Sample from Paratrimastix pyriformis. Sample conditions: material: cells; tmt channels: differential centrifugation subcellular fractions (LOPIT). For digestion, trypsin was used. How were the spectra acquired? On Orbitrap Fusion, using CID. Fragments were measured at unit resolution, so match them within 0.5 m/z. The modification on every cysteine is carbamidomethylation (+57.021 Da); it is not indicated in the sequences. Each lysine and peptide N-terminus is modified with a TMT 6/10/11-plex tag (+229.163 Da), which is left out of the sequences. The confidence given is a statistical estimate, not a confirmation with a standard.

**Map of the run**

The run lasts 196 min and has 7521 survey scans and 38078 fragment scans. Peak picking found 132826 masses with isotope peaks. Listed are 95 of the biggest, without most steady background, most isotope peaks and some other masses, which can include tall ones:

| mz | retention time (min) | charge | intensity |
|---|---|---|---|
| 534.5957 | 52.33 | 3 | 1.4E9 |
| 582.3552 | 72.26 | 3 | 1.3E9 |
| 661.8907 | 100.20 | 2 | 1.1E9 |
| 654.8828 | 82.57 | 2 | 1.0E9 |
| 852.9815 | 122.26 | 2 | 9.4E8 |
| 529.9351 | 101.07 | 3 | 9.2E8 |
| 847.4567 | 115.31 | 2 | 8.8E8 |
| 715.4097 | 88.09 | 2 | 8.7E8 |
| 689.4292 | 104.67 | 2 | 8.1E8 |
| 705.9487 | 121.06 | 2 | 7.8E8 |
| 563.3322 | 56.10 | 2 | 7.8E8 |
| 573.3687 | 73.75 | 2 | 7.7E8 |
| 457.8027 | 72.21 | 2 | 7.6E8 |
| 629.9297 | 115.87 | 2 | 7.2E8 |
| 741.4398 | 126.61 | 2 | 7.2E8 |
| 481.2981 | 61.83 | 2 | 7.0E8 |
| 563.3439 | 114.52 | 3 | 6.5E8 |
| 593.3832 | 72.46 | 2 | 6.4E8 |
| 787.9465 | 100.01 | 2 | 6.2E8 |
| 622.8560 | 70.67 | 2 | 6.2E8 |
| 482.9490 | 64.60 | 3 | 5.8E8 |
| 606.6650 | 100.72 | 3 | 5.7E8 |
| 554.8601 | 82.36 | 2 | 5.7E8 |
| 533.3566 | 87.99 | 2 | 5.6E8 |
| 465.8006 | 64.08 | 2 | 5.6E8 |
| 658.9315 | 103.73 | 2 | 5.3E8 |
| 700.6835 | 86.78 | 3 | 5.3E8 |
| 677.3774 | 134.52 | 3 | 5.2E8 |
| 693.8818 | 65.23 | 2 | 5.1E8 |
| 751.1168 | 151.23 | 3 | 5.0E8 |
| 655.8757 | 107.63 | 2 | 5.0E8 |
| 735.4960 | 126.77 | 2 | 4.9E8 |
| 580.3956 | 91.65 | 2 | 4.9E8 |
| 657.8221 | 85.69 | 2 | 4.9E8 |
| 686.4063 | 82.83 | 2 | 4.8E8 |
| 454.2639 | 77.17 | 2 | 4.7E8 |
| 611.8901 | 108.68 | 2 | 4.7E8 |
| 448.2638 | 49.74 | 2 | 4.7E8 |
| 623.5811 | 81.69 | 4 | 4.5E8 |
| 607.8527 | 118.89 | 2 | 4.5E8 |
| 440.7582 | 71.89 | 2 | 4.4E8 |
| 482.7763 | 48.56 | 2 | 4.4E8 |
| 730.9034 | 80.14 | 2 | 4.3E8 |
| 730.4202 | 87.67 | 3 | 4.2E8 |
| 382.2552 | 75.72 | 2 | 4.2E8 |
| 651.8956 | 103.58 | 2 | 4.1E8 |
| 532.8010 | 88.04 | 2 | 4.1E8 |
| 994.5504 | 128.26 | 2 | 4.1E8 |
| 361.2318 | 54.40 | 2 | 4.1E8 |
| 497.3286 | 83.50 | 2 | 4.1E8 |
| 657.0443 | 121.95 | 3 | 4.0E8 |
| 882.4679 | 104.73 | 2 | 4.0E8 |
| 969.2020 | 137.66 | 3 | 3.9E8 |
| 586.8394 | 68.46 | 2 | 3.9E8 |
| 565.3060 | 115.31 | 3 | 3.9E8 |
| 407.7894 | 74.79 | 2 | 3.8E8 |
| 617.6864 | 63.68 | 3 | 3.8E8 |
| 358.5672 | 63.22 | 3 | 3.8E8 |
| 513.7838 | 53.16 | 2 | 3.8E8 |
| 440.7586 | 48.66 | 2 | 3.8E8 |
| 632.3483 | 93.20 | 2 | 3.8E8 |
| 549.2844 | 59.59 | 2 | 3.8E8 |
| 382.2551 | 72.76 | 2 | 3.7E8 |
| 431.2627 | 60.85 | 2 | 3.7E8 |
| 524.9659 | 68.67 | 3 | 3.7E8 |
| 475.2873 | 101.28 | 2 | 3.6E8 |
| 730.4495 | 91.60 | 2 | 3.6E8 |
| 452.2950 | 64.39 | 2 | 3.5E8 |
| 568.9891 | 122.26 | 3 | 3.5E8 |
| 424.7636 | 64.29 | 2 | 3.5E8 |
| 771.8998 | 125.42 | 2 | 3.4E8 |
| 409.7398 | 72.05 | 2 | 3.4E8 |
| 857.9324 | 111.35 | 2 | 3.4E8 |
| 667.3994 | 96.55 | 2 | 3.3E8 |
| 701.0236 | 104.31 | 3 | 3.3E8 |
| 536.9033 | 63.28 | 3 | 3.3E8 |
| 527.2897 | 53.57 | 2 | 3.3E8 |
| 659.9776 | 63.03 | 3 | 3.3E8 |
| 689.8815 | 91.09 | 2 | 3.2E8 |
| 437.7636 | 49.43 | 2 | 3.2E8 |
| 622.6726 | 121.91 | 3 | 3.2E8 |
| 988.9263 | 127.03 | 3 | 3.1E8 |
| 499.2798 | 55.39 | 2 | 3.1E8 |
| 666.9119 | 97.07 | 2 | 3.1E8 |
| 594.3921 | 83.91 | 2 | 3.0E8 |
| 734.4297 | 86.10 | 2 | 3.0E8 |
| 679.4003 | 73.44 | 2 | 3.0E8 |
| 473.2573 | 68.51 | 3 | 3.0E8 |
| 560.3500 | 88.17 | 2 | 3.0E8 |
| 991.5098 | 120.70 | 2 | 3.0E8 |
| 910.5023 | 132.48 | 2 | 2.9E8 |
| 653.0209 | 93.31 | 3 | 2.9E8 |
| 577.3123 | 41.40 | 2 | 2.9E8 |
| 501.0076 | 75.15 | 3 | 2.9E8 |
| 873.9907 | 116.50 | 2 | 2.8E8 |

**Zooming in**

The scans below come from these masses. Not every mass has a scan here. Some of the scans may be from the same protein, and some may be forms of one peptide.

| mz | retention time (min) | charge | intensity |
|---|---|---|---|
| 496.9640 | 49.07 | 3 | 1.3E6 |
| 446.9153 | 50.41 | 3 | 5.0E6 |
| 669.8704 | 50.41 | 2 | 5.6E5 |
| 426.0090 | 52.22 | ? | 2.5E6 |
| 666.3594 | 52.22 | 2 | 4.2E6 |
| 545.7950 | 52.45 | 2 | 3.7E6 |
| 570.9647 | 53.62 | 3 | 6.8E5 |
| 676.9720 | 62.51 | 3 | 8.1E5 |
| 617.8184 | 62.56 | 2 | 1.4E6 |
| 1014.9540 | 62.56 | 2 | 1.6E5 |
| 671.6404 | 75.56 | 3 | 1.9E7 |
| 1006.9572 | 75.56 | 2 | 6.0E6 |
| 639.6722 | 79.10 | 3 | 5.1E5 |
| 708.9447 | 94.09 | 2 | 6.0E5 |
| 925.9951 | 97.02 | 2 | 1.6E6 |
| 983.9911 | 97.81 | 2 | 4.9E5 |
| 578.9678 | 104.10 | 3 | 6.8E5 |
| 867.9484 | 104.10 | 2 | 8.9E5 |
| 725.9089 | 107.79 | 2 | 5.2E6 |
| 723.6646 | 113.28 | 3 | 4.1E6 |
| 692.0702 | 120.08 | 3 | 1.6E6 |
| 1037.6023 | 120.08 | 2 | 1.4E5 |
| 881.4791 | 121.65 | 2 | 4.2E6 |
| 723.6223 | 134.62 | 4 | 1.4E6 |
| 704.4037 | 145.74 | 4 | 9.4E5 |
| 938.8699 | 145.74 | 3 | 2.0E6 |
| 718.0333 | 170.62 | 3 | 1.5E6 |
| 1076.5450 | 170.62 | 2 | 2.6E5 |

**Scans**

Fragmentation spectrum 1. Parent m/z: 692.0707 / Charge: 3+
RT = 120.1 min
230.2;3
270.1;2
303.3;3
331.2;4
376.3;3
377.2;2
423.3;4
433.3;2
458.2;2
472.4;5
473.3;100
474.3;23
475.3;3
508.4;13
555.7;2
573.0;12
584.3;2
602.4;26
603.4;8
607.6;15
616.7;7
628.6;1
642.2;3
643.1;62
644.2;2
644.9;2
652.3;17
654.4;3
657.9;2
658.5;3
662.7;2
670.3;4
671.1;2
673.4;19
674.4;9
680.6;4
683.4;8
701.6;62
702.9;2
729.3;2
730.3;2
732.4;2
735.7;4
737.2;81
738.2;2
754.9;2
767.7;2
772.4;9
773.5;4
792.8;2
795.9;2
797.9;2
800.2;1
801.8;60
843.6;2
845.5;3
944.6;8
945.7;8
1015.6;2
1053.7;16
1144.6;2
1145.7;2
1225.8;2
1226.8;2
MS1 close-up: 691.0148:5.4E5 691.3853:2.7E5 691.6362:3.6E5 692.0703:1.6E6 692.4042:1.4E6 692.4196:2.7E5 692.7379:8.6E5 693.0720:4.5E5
Match: QFQVLVAESAVAEPK (99%)
Annotation: y1 at 376.3, y2 at 473.3, y3 at 602.4, y4 at 673.4, y5 at 772.4, y6 at 843.6, b4 at 732.4, b5 at 845.5, b6 at 944.6, b7 at 1015.6, b7++ at 508.4, b8 at 1144.6, b8++ at 573.0, b10++ at 652.3, b11++ at 701.6, b12++ at 737.2, b13++ at 801.8, b9-H2O++ at 607.6, b10-H2O++ at 643.1, y2 isotope at 474.3, y3 isotope at 603.4, y4 isotope at 674.4, y5 isotope at 773.5

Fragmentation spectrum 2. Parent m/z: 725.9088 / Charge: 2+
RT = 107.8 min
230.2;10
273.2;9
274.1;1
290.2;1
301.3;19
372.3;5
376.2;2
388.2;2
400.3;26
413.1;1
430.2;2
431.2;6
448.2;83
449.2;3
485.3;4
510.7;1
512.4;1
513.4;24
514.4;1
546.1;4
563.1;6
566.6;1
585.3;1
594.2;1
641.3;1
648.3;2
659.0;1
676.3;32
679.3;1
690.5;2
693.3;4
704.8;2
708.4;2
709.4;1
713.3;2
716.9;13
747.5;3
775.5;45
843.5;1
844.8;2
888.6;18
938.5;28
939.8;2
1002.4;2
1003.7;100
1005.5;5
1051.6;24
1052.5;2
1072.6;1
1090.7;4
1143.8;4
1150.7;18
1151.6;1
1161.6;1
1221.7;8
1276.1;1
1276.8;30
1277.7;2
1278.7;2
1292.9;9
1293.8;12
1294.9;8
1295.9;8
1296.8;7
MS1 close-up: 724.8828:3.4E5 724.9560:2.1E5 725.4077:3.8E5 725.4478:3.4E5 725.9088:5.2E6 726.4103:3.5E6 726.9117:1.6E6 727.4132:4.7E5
Match: AVIYVIDSADR (99%)
Annotation: y2 at 290.2, y4 at 448.2, y6 at 676.3, y8 at 938.5, y9 at 1051.6, y10 at 1150.7, b1 at 301.3, b2 at 400.3, b3 at 513.4, b6 at 888.6, b7 at 1003.7, b8 at 1090.7, b10 at 1276.8, y4-H2O at 430.2, y4-NH3 at 431.2, b9-H2O at 1143.8, a2 at 372.3, a3 at 485.3, a5 at 747.5, y2-NH3 or a1 at 273.2, y7 or b5 at 775.5, parent-H2O++ at 716.9, y4 isotope at 449.2, b3 isotope at 514.4, y9 isotope at 1052.5, y10 isotope at 1151.6, b10 isotope at 1277.7

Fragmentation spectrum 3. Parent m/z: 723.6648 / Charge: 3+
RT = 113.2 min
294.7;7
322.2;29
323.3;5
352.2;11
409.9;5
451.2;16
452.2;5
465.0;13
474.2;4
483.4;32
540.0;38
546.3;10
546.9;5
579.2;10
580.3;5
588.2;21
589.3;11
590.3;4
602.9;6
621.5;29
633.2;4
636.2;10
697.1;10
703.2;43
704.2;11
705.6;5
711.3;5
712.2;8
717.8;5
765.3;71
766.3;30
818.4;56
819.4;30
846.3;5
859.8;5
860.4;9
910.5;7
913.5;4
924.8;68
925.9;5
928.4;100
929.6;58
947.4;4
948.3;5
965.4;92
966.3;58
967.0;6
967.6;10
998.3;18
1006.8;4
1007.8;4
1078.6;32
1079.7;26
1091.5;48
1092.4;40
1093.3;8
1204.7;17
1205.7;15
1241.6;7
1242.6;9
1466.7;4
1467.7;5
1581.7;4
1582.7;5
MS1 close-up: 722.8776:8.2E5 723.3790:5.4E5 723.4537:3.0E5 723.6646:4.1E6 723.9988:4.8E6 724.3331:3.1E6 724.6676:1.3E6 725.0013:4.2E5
Match: DAYGEYYLFDDHEFR (99%)
Annotation: y2 at 322.2, y3 at 451.2, y4 at 588.2, y4++ at 294.7, y5 at 703.2, y5++ at 352.2, y6 at 818.4, y6++ at 409.9, y7 at 965.4, y7++ at 483.4, y8 at 1078.6, y8++ at 540.0, y9 at 1241.6, y9++ at 621.5, b3 at 579.2, b4 at 636.2, b5 at 765.3, b6 at 928.4, b6++ at 465.0, b7 at 1091.5, b7++ at 546.3, b8 at 1204.7, b8++ at 602.9, b10 at 1466.7, b11 at 1581.7, b12++ at 859.8, b13++ at 924.8, b14++ at 998.3, y7-H2O at 947.4, y7-H2O++ at 474.2, b6-H2O at 910.5, parent-H2O+++ at 717.8, y3 isotope at 452.2, b3 isotope at 580.3, y4 isotope at 589.3, y5 isotope at 704.2, b5 isotope at 766.3, y6 isotope at 819.4, y7 isotope at 966.3, y8 isotope at 1079.7, b7 isotope at 1092.4, b8 isotope at 1205.7, b11 isotope at 1582.7

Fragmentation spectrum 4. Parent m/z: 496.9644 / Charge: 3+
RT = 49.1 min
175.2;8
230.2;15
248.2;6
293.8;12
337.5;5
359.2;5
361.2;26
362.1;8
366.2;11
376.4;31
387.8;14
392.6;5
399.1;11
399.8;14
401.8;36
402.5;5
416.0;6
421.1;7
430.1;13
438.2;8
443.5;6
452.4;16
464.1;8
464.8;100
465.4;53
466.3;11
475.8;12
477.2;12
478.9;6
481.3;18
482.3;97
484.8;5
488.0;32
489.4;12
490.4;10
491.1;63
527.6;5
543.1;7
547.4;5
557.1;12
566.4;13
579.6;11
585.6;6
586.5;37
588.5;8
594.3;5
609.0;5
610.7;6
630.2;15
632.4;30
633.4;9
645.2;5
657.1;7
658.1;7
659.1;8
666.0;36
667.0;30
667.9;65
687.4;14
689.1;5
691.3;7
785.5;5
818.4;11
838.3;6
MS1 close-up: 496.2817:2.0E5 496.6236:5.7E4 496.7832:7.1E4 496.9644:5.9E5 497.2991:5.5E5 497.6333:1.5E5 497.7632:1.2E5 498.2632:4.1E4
Match: TGREETPLK (90%)
Annotation: y1 at 376.4, y2 at 489.4, y3 at 586.5, y3++ at 293.8, y4 at 687.4, b5++ at 401.8, b6++ at 452.4, b8++ at 557.1, y5-H2O++ at 399.8, parent-H2O+++ at 491.1

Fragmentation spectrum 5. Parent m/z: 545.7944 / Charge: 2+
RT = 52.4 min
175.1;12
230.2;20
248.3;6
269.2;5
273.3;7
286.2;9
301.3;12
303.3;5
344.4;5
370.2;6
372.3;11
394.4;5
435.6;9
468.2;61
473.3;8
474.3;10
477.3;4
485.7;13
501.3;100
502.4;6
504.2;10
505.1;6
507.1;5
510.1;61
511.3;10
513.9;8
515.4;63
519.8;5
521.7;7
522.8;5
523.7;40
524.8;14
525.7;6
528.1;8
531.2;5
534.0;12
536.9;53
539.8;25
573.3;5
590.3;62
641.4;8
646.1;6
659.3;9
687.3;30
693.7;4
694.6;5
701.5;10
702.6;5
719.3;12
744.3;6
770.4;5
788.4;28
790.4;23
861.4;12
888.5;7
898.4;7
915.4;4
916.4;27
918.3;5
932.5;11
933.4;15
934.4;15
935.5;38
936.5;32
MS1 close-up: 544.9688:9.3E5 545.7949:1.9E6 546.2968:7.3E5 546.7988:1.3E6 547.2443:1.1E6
Match: AAEWTQR (90%)
Annotation: y1 at 175.1, y2 at 303.3, y4 at 590.3, y5 at 719.3, y6 at 790.4, b1 at 301.3, b2 at 372.3, b3 at 501.3, b4 at 687.3, b5 at 788.4, b6 at 916.4, y2-NH3 at 286.2, y4-NH3 at 573.3, b5-H2O at 770.4, b6-H2O at 898.4, a1 at 273.3, a2 at 344.4, a3 at 473.3, a4 at 659.3, a6 at 888.5, parent-H2O++ at 536.9, b3 isotope at 502.4

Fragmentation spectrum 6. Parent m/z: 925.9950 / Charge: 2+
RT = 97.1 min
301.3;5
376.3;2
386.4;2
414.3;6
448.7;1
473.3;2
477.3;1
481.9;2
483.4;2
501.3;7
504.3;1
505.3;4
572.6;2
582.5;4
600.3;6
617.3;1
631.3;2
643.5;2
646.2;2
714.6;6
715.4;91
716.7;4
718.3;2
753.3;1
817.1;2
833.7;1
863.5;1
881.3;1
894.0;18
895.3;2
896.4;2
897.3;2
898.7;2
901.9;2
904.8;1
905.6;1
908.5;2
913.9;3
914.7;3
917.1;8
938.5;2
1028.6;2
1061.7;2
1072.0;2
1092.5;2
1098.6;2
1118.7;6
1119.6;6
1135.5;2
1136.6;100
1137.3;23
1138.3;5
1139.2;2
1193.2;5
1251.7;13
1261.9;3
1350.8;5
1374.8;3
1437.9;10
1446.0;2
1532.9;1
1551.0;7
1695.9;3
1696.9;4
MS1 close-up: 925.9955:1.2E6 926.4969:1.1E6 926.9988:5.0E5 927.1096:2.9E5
Match: ALSVDPTGQYIASGSR (99%)
Annotation: y5 at 477.3, y11 at 1136.6, y12 at 1251.7, y13 at 1350.8, y14 at 1437.9, y15 at 1551.0, b2 at 414.3, b3 at 501.3, b4 at 600.3, b5 at 715.4, b9 at 1098.6, b10 at 1261.9, b11 at 1374.8, b12 at 1446.0, y11-H2O at 1118.7, b4-H2O at 582.5, a3 at 473.3, parent-H2O++ at 917.1

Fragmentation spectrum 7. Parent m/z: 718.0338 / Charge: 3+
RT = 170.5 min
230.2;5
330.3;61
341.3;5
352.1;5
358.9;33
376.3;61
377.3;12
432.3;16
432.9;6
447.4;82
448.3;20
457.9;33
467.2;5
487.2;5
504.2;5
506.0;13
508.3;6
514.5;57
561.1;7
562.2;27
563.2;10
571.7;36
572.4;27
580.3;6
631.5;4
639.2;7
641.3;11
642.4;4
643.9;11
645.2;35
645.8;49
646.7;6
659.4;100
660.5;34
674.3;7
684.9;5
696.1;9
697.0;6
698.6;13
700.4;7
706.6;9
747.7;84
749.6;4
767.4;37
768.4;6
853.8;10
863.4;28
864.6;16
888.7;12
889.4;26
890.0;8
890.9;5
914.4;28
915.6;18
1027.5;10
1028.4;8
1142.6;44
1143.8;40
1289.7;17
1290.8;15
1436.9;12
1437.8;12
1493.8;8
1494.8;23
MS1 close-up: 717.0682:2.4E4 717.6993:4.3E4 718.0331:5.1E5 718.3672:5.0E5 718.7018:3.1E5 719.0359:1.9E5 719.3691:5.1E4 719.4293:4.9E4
Match: DYMGAFLDFFGPDAK (99%)
Annotation: y1 at 376.3, y2 at 447.4, y3 at 562.2, y4 at 659.4, y4++ at 330.3, y5++ at 358.9, y6 at 863.4, y6++ at 432.3, y7++ at 506.0, b2 at 508.3, b3 at 639.2, b5 at 767.4, b6 at 914.4, b6++ at 457.9, b7 at 1027.5, b7++ at 514.5, b8 at 1142.6, b8++ at 571.7, b9 at 1289.7, b9++ at 645.8, b11 at 1493.8, b11++ at 747.7, b13++ at 853.8, b14++ at 889.4, y1 isotope at 377.3, y2 isotope at 448.3, y3 isotope at 563.2, y4 isotope at 660.5, b5 isotope at 768.4, y6 isotope at 864.6, b6 isotope at 915.6, b9 isotope at 1290.8

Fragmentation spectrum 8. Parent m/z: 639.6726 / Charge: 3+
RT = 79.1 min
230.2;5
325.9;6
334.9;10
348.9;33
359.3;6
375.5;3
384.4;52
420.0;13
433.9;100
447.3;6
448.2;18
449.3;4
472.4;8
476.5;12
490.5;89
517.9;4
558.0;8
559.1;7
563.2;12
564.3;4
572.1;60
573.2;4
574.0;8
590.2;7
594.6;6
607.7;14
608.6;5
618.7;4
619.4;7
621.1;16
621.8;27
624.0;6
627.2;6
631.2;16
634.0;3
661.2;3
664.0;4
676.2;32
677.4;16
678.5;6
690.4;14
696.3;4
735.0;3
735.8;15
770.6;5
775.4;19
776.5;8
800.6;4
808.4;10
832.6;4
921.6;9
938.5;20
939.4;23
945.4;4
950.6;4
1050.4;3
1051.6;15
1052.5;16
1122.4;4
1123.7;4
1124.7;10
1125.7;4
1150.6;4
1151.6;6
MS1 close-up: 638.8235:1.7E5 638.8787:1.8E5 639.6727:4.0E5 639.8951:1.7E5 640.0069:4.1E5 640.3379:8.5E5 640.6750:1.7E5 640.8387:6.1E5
Relative to scan 2, this peptide measures about 466.19 Da heavier. Recurring here: scan 2's y4, y6, y8, y9 and y10.
Match: QNSHAVIYVIDSADR (99%)
Annotation: y4 at 448.2, y5 at 563.2, y6 at 676.2, y7 at 775.4, y8 at 938.5, y9 at 1051.6, y10 at 1150.6, b2 at 472.4, b4 at 696.3, b4++ at 348.9, b5++ at 384.4, b6++ at 433.9, b7++ at 490.5, b8++ at 572.1, b9++ at 621.8, b11++ at 735.8, b8-H2O at 1124.7, y4 isotope at 449.3, y5 isotope at 564.3, y7 isotope at 776.5, b8-H2O isotope at 1125.7

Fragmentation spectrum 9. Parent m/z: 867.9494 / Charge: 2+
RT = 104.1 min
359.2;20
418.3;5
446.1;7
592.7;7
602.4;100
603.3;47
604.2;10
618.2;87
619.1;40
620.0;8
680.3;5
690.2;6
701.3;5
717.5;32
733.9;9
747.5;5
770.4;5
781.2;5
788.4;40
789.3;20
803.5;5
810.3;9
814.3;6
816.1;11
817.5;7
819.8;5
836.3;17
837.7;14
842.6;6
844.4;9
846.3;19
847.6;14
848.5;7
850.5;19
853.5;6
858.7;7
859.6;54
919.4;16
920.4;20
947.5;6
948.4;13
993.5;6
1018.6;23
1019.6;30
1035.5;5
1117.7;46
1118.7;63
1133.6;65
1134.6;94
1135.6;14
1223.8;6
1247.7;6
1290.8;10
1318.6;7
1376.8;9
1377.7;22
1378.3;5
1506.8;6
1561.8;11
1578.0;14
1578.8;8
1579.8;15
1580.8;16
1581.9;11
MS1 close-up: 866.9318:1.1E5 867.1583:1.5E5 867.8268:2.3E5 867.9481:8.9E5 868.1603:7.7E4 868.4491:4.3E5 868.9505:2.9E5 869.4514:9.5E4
Match: ESGDVAMVDLATAAR (99%)
Annotation: y6 at 602.4, y7 at 717.5, y9 at 947.5, y11 at 1117.7, y14 at 1376.8, b1 at 359.2, b2 at 446.1, b4 at 618.2, b6 at 788.4, b7 at 919.4, b9 at 1133.6, b6-H2O at 770.4, y10 or b8 at 1018.6, y6 isotope at 603.3, b4 isotope at 619.1, b6 isotope at 789.3

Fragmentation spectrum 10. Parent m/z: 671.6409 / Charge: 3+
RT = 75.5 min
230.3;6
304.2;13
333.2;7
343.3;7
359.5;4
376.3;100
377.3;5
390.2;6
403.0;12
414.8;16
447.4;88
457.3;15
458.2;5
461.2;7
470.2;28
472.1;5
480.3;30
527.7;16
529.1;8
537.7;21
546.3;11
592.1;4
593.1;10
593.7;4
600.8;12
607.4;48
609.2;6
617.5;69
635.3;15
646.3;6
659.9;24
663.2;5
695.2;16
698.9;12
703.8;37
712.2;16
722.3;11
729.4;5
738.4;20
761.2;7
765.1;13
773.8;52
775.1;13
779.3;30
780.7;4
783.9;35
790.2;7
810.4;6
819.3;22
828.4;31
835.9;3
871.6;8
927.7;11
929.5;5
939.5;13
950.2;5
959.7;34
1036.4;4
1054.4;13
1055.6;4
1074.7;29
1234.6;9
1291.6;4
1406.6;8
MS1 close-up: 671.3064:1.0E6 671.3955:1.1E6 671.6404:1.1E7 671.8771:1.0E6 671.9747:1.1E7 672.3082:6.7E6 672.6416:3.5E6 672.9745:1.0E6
Match: INCPNMDCGDCAK (99%)
Annotation: y1 at 376.3, y2 at 447.4, y3 at 607.4, y3++ at 304.2, y4 at 722.3, y5++ at 390.2, y6 at 939.5, y6++ at 470.2, y7 at 1054.4, y7++ at 527.7, y8++ at 593.1, y10++ at 698.9, y12++ at 835.9, b1 at 343.3, b2 at 457.3, b3 at 617.5, b5 at 828.4, b5++ at 414.8, b6 at 959.7, b6++ at 480.3, b7 at 1074.7, b7++ at 537.7, b8 at 1234.6, b9 at 1291.6, b9++ at 646.3, b10 at 1406.6, b10++ at 703.8, b11++ at 783.9, b12++ at 819.3, y7-H2O at 1036.4, b10-H2O++ at 695.2, b11-H2O++ at 775.1, y1 isotope at 377.3, b2 isotope at 458.2, y7 isotope at 1055.6

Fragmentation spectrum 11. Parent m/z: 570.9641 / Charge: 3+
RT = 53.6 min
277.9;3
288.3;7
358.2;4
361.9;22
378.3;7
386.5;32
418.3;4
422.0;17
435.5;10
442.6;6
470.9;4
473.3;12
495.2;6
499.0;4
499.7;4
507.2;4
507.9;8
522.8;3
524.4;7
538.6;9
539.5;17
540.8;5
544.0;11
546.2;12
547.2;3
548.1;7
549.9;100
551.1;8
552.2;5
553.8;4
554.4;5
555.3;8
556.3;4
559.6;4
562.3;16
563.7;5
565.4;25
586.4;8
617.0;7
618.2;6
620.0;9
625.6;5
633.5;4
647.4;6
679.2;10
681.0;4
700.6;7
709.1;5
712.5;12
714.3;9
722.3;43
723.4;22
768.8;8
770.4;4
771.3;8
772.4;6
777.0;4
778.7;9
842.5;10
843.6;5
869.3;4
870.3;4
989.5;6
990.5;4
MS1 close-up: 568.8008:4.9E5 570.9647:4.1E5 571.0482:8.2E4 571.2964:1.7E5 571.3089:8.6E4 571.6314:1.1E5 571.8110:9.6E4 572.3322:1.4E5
Match: QDLQGAM[Oxidation]PAHELR (99%)
Annotation: y2 at 288.3, y6 at 722.3, y6++ at 361.9, y7++ at 435.5, y8++ at 470.9, y11++ at 620.0, b1 at 358.2, b2 at 473.3, b3 at 586.4, b4 at 714.3, b5 at 771.3, b5++ at 386.5, b6 at 842.5, b6++ at 422.0, b7 at 989.5, b8++ at 544.0, b11++ at 712.5, parent-H2O+++ at 565.4, y6 isotope at 723.4, b6 isotope at 843.6, b7 isotope at 990.5

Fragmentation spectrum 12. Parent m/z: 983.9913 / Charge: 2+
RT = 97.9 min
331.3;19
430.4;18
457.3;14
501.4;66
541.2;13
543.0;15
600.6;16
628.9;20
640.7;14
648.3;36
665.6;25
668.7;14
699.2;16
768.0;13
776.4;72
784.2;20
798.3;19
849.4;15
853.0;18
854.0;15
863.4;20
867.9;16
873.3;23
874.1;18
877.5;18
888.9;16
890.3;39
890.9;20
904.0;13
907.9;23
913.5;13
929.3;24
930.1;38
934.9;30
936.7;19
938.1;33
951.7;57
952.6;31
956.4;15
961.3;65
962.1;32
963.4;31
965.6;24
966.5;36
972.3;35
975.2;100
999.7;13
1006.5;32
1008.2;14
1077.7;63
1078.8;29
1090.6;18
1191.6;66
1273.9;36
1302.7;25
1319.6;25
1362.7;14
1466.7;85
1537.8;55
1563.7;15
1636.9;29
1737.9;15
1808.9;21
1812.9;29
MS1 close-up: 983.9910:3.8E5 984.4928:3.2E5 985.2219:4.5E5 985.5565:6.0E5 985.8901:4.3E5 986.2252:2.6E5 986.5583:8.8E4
Match: unassigned

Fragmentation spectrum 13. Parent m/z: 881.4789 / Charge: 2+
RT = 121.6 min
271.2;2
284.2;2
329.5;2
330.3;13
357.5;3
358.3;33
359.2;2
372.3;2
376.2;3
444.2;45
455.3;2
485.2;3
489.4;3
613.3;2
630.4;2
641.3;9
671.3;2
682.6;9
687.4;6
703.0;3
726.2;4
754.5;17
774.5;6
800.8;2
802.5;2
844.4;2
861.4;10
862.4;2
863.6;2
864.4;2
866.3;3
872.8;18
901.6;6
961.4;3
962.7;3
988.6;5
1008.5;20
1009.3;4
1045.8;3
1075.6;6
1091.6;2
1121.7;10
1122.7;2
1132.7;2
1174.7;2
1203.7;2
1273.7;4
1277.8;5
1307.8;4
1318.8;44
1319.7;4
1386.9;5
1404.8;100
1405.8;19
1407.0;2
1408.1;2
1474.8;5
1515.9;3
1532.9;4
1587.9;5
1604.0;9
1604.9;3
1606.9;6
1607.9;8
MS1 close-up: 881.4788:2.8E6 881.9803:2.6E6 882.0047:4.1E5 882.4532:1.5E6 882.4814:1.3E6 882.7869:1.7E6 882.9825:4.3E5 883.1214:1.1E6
Match: QPWIFSGSADGVIR (99%)
Annotation: y4 at 444.2, y6 at 630.4, y8 at 774.5, y9 at 861.4, y10 at 1008.5, y11 at 1121.7, y12 at 1307.8, y13 at 1404.8, y13++ at 703.0, b1 at 358.3, b3 at 641.3, b4 at 754.5, b5 at 901.6, b6 at 988.6, b7 at 1045.8, b8 at 1132.7, b9 at 1203.7, b10 at 1318.8, b12 at 1474.8, b13 at 1587.9, y13-H2O at 1386.9, a1 at 330.3, parent-H2O++ at 872.8, b1 isotope at 359.2, y9 isotope at 862.4, y10 isotope at 1009.3, y11 isotope at 1122.7, b10 isotope at 1319.7, y13 isotope at 1405.8

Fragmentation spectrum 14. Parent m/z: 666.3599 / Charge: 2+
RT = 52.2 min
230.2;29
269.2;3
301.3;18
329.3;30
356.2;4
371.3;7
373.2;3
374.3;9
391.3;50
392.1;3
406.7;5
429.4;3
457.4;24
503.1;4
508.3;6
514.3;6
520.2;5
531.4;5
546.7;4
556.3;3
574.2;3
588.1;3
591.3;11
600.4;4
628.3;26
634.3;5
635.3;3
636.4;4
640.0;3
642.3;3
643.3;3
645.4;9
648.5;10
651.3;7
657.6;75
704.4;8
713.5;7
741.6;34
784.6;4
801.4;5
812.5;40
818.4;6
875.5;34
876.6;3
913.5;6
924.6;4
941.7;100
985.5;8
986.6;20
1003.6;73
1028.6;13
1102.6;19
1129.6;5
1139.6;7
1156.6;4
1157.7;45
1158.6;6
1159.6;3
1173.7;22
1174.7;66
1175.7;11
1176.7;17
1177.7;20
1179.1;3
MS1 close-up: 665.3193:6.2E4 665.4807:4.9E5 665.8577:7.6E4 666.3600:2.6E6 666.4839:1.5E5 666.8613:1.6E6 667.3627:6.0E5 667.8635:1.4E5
Match: VQGNLAESER (99%)
Annotation: y3 at 391.3, y4 at 520.2, y5 at 591.3, y6 at 704.4, y7 at 818.4, y8 at 875.5, y9 at 1003.6, b1 at 329.3, b2 at 457.4, b3 at 514.3, b4 at 628.3, b5 at 741.6, b6 at 812.5, b7 at 941.7, b8 at 1028.6, b9 at 1157.7, y3-H2O at 373.2, y3-NH3 at 374.3, y7-NH3 at 801.4, y9-H2O at 985.5, y9-NH3 at 986.6, b7-NH3 at 924.6, b9-H2O at 1139.6, a1 at 301.3, a2 at 429.4, a4 at 600.4, a5 at 713.5, a6 at 784.6, parent-H2O++ at 657.6, y3 isotope at 392.1, y8 isotope at 876.6, b9 isotope at 1158.6

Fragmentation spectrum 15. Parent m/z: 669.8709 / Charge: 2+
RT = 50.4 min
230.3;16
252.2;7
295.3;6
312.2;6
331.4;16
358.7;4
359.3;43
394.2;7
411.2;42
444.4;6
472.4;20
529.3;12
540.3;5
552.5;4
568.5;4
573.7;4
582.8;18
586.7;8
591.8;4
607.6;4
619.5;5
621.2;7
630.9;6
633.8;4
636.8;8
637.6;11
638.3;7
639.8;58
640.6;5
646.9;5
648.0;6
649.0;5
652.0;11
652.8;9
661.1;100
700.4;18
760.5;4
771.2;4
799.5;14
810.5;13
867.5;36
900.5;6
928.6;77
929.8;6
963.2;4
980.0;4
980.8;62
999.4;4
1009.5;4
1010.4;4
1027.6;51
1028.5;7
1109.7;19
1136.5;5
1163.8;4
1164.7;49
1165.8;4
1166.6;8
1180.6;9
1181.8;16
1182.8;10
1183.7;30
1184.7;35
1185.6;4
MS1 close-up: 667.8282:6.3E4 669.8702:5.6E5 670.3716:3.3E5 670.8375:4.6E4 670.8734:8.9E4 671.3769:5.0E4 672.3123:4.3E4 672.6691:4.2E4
Match: ELGGNVEVHR (99%)
Annotation: y2 at 312.2, y3 at 411.2, y4 at 540.3, y7 at 810.5, y8 at 867.5, y9 at 980.8, b1 at 359.3, b2 at 472.4, b3 at 529.3, b5 at 700.4, b6 at 799.5, b7 at 928.6, b8 at 1027.6, b9 at 1164.7, b9++ at 582.8, y2-NH3 at 295.3, y3-NH3 at 394.2, b4-H2O at 568.5, a1 at 331.4, a2 at 444.4, parent-H2O++ at 661.1, b8 isotope at 1028.5, b9 isotope at 1165.8

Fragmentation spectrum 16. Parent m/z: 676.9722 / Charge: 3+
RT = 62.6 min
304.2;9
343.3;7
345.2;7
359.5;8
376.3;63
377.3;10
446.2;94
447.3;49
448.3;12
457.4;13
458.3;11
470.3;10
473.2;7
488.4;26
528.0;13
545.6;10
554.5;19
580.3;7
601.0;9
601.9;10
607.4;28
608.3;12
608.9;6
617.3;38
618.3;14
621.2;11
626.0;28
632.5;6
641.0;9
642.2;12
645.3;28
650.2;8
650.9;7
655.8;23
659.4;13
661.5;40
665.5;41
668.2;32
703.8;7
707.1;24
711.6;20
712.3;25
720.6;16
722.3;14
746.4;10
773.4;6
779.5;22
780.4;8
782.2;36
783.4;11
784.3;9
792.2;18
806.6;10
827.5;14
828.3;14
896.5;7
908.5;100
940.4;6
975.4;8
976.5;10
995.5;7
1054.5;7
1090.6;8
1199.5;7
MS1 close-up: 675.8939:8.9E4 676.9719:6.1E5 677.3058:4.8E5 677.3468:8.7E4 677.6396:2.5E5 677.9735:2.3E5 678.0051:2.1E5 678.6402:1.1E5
Against scan 10, this peptide measures about 15.99 Da heavier. Shared peaks include scan 10's y1, y2, y3, y3++, y4, y6++, y7 and y7++. Shifted by that mass, divided by the ion's charge: scan 10's b6 to 975.4, b6++ to 488.4, b7 to 1090.6, b7++ to 545.6, b10++ to 712.3.
Match: INCPNM[Oxidation]DCGDCAK (99%)
Annotation: y1 at 376.3, y2 at 447.3, y3 at 607.4, y3++ at 304.2, y4 at 722.3, y5 at 779.5, y6++ at 470.3, y7 at 1054.5, y7++ at 528.0, y10++ at 707.1, b1 at 343.3, b2 at 457.4, b3 at 617.3, b5 at 828.3, b6 at 975.4, b6++ at 488.4, b7 at 1090.6, b7++ at 545.6, b8++ at 626.0, b10++ at 712.3, b12++ at 827.5, b9-H2O++ at 645.3, y1 isotope at 377.3, y2 isotope at 448.3, y3 isotope at 608.3, b3 isotope at 618.3, y5 isotope at 780.4

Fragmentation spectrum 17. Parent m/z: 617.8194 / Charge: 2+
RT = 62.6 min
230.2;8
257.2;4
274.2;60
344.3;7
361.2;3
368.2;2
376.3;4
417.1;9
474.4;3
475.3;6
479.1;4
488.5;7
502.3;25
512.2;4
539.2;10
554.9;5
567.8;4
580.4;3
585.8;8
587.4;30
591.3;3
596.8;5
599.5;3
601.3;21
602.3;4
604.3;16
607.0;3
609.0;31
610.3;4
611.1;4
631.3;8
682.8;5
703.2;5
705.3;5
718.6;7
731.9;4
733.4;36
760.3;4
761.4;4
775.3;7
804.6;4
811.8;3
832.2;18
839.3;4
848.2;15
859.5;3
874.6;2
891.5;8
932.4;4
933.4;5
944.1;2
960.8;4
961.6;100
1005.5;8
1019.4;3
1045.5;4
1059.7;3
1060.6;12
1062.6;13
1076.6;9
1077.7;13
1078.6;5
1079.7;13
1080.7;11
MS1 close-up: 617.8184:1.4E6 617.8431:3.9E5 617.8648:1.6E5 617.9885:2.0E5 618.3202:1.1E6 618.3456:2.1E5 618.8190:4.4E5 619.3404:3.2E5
Match: NMEEVEVR (99%)
Annotation: y2 at 274.2, y4 at 502.3, y5 at 631.3, y7 at 891.5, b1 at 344.3, b2 at 475.3, b3 at 604.3, b4 at 733.4, b6 at 961.6, b7 at 1060.6, y2-NH3 at 257.2, b3-NH3 at 587.4, parent-H2O++ at 609.0

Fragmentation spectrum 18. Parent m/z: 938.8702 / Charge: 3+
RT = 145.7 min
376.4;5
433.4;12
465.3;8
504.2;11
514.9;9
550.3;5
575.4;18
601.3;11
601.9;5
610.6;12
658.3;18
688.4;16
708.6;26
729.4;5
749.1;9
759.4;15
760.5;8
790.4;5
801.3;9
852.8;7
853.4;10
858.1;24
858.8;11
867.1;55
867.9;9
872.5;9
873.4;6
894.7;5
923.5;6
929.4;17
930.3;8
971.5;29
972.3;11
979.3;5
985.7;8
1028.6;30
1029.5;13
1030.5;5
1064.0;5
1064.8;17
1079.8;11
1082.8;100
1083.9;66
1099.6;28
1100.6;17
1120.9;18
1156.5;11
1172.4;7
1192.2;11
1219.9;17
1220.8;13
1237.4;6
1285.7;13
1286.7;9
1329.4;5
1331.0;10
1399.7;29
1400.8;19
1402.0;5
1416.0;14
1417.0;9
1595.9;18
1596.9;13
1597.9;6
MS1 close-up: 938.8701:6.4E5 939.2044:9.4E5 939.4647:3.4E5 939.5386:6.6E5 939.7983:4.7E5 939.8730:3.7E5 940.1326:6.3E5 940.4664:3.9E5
Match: LEADAEAVAWNPVHPIIAIAAGK (99%)
Annotation: y1 at 376.4, y2 at 433.4, y3 at 504.2, y4 at 575.4, y5 at 688.4, y6 at 759.4, y7 at 872.5, y8 at 985.7, y9 at 1082.8, y10 at 1219.9, y10++ at 610.6, y12 at 1416.0, y12++ at 708.6, y14++ at 858.8, y17++ at 979.3, y21++ at 1172.4, b4 at 658.3, b5 at 729.4, b7 at 929.4, b9 at 1099.6, b10 at 1285.7, b11 at 1399.7, b12++ at 749.1, b13 at 1595.9, b14++ at 867.1, b18++ at 1064.0, b19++ at 1120.9, b20++ at 1156.5, b8 or b17++ at 1028.6, y6 isotope at 760.5, y7 isotope at 873.4, b7 isotope at 930.3, y9 isotope at 1083.9, b9 isotope at 1100.6, y10 isotope at 1220.8, b10 isotope at 1286.7, b11 isotope at 1400.8, y12 isotope at 1417.0, b13 isotope at 1596.9

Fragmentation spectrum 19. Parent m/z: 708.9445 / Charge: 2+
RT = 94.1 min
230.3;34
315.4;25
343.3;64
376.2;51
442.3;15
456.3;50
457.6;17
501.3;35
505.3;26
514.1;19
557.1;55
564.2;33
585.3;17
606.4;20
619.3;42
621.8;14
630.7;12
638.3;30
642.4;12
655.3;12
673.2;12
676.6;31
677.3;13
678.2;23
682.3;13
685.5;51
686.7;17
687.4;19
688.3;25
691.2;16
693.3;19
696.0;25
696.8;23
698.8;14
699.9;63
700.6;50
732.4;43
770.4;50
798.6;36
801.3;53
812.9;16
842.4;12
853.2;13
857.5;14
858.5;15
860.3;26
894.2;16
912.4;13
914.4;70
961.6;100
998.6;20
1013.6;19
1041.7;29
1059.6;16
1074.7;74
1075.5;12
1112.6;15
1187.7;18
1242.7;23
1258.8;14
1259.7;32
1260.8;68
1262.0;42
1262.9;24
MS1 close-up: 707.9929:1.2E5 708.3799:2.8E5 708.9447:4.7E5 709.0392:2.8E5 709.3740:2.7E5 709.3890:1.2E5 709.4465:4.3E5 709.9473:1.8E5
Match: LITQLNEK (99%)
Annotation: y1 at 376.2, y2 at 505.3, y3 at 619.3, y4 at 732.4, y6 at 961.6, y7 at 1074.7, b1 at 343.3, b2 at 456.3, b4 at 685.5, b5 at 798.6, b7 at 1041.7, a1 at 315.4, a7 at 1013.6, parent-H2O++ at 699.9, y7 isotope at 1075.5

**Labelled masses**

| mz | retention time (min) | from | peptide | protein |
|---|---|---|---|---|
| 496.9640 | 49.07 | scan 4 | TGREETPLK | Transcription elongation factor SPT5 (A0ABQ8U7U9) |
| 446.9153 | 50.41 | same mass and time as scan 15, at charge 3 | ELGGNVEVHR | Transcription elongation factor SPT5 (A0ABQ8U7U9) |
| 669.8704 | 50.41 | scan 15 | ELGGNVEVHR | Transcription elongation factor SPT5 (A0ABQ8U7U9) |
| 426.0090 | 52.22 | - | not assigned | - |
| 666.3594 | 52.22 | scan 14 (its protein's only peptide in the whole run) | VQGNLAESER | Tetratricopeptide repeat protein (A0ABQ8UJU3) (rests on one peptide) |
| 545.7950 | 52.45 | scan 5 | AAEWTQR | Transcription elongation factor SPT5 (A0ABQ8U7U9) |
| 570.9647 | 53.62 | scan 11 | QDLQGAM[Oxidation]PAHELR | ADP-ribosylation factor 1 (A0ABQ8UBF6) |
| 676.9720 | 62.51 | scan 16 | INCPNM[Oxidation]DCGDCAK | ADP-ribosylation factor 1 (A0ABQ8UBF6) |
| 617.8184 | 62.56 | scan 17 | NMEEVEVR | ADP-ribosylation factor 1 (A0ABQ8UBF6) |
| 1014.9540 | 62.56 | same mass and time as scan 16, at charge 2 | INCPNM[Oxidation]DCGDCAK | ADP-ribosylation factor 1 (A0ABQ8UBF6) |
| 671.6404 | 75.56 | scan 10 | INCPNMDCGDCAK | ADP-ribosylation factor 1 (A0ABQ8UBF6) |
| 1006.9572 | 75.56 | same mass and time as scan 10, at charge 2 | INCPNMDCGDCAK | ADP-ribosylation factor 1 (A0ABQ8UBF6) |
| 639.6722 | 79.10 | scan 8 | QNSHAVIYVIDSADR | ADP-ribosylation factor 1 (A0ABQ8UBF6) |
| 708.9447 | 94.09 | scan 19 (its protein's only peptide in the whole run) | LITQLNEK | E3 ubiquitin protein ligase (A0ABQ8UPF6) (rests on one peptide) |
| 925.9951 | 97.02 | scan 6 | ALSVDPTGQYIASGSR | Ribosome biogenesis protein BOP1 (A0ABQ8UIA5) |
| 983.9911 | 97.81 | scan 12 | not assigned | - |
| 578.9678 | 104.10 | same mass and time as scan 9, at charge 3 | ESGDVAMVDLATAAR | Transcription elongation factor SPT5 (A0ABQ8U7U9) |
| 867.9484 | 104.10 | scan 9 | ESGDVAMVDLATAAR | Transcription elongation factor SPT5 (A0ABQ8U7U9) |
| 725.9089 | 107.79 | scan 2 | AVIYVIDSADR | ADP-ribosylation factor 1 (A0ABQ8UBF6) |
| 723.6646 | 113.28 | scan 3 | DAYGEYYLFDDHEFR | Transcription elongation factor SPT5 (A0ABQ8U7U9) |
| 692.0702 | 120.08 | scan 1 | QFQVLVAESAVAEPK | Transcription elongation factor SPT5 (A0ABQ8U7U9) |
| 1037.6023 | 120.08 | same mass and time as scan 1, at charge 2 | QFQVLVAESAVAEPK | Transcription elongation factor SPT5 (A0ABQ8U7U9) |
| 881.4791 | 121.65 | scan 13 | QPWIFSGSADGVIR | Ribosome biogenesis protein BOP1 (A0ABQ8UIA5) |
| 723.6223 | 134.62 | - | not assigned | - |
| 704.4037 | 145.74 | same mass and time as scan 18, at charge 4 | LEADAEAVAWNPVHPIIAIAAGK | Ribosome biogenesis protein BOP1 (A0ABQ8UIA5) |
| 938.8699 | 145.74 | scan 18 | LEADAEAVAWNPVHPIIAIAAGK | Ribosome biogenesis protein BOP1 (A0ABQ8UIA5) |
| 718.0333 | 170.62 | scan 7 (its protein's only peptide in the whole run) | DYMGAFLDFFGPDAK | Uncharacterized protein (A0ABQ8UJ65) (rests on one peptide) |
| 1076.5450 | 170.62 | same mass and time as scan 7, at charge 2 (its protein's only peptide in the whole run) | DYMGAFLDFFGPDAK | Uncharacterized protein (A0ABQ8UJ65) (rests on one peptide) |

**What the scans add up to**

- Scans 1, 3, 4, 5, 9 and 15: 6 peptides of Transcription elongation factor SPT5 (PAPYR_9632, A0ABQ8U7U9). These scans cover residues 74-80, 194-202, 285-309, 336-350 and 1115-1129 of its 1133 residues.
- Scans 2, 8, 10, 11, 16 and 17: 5 peptides of ADP-ribosylation factor 1 (PAPYR_8108, A0ABQ8UBF6). These scans cover residues 86-93, 117-131, 134-146 and 170-182 of its 225 residues.
- Scans 6, 13 and 18: 3 peptides of Ribosome biogenesis protein BOP1 (PAPYR_6258, A0ABQ8UIA5). These scans cover residues 251-266, 286-308 and 590-603 of its 606 residues.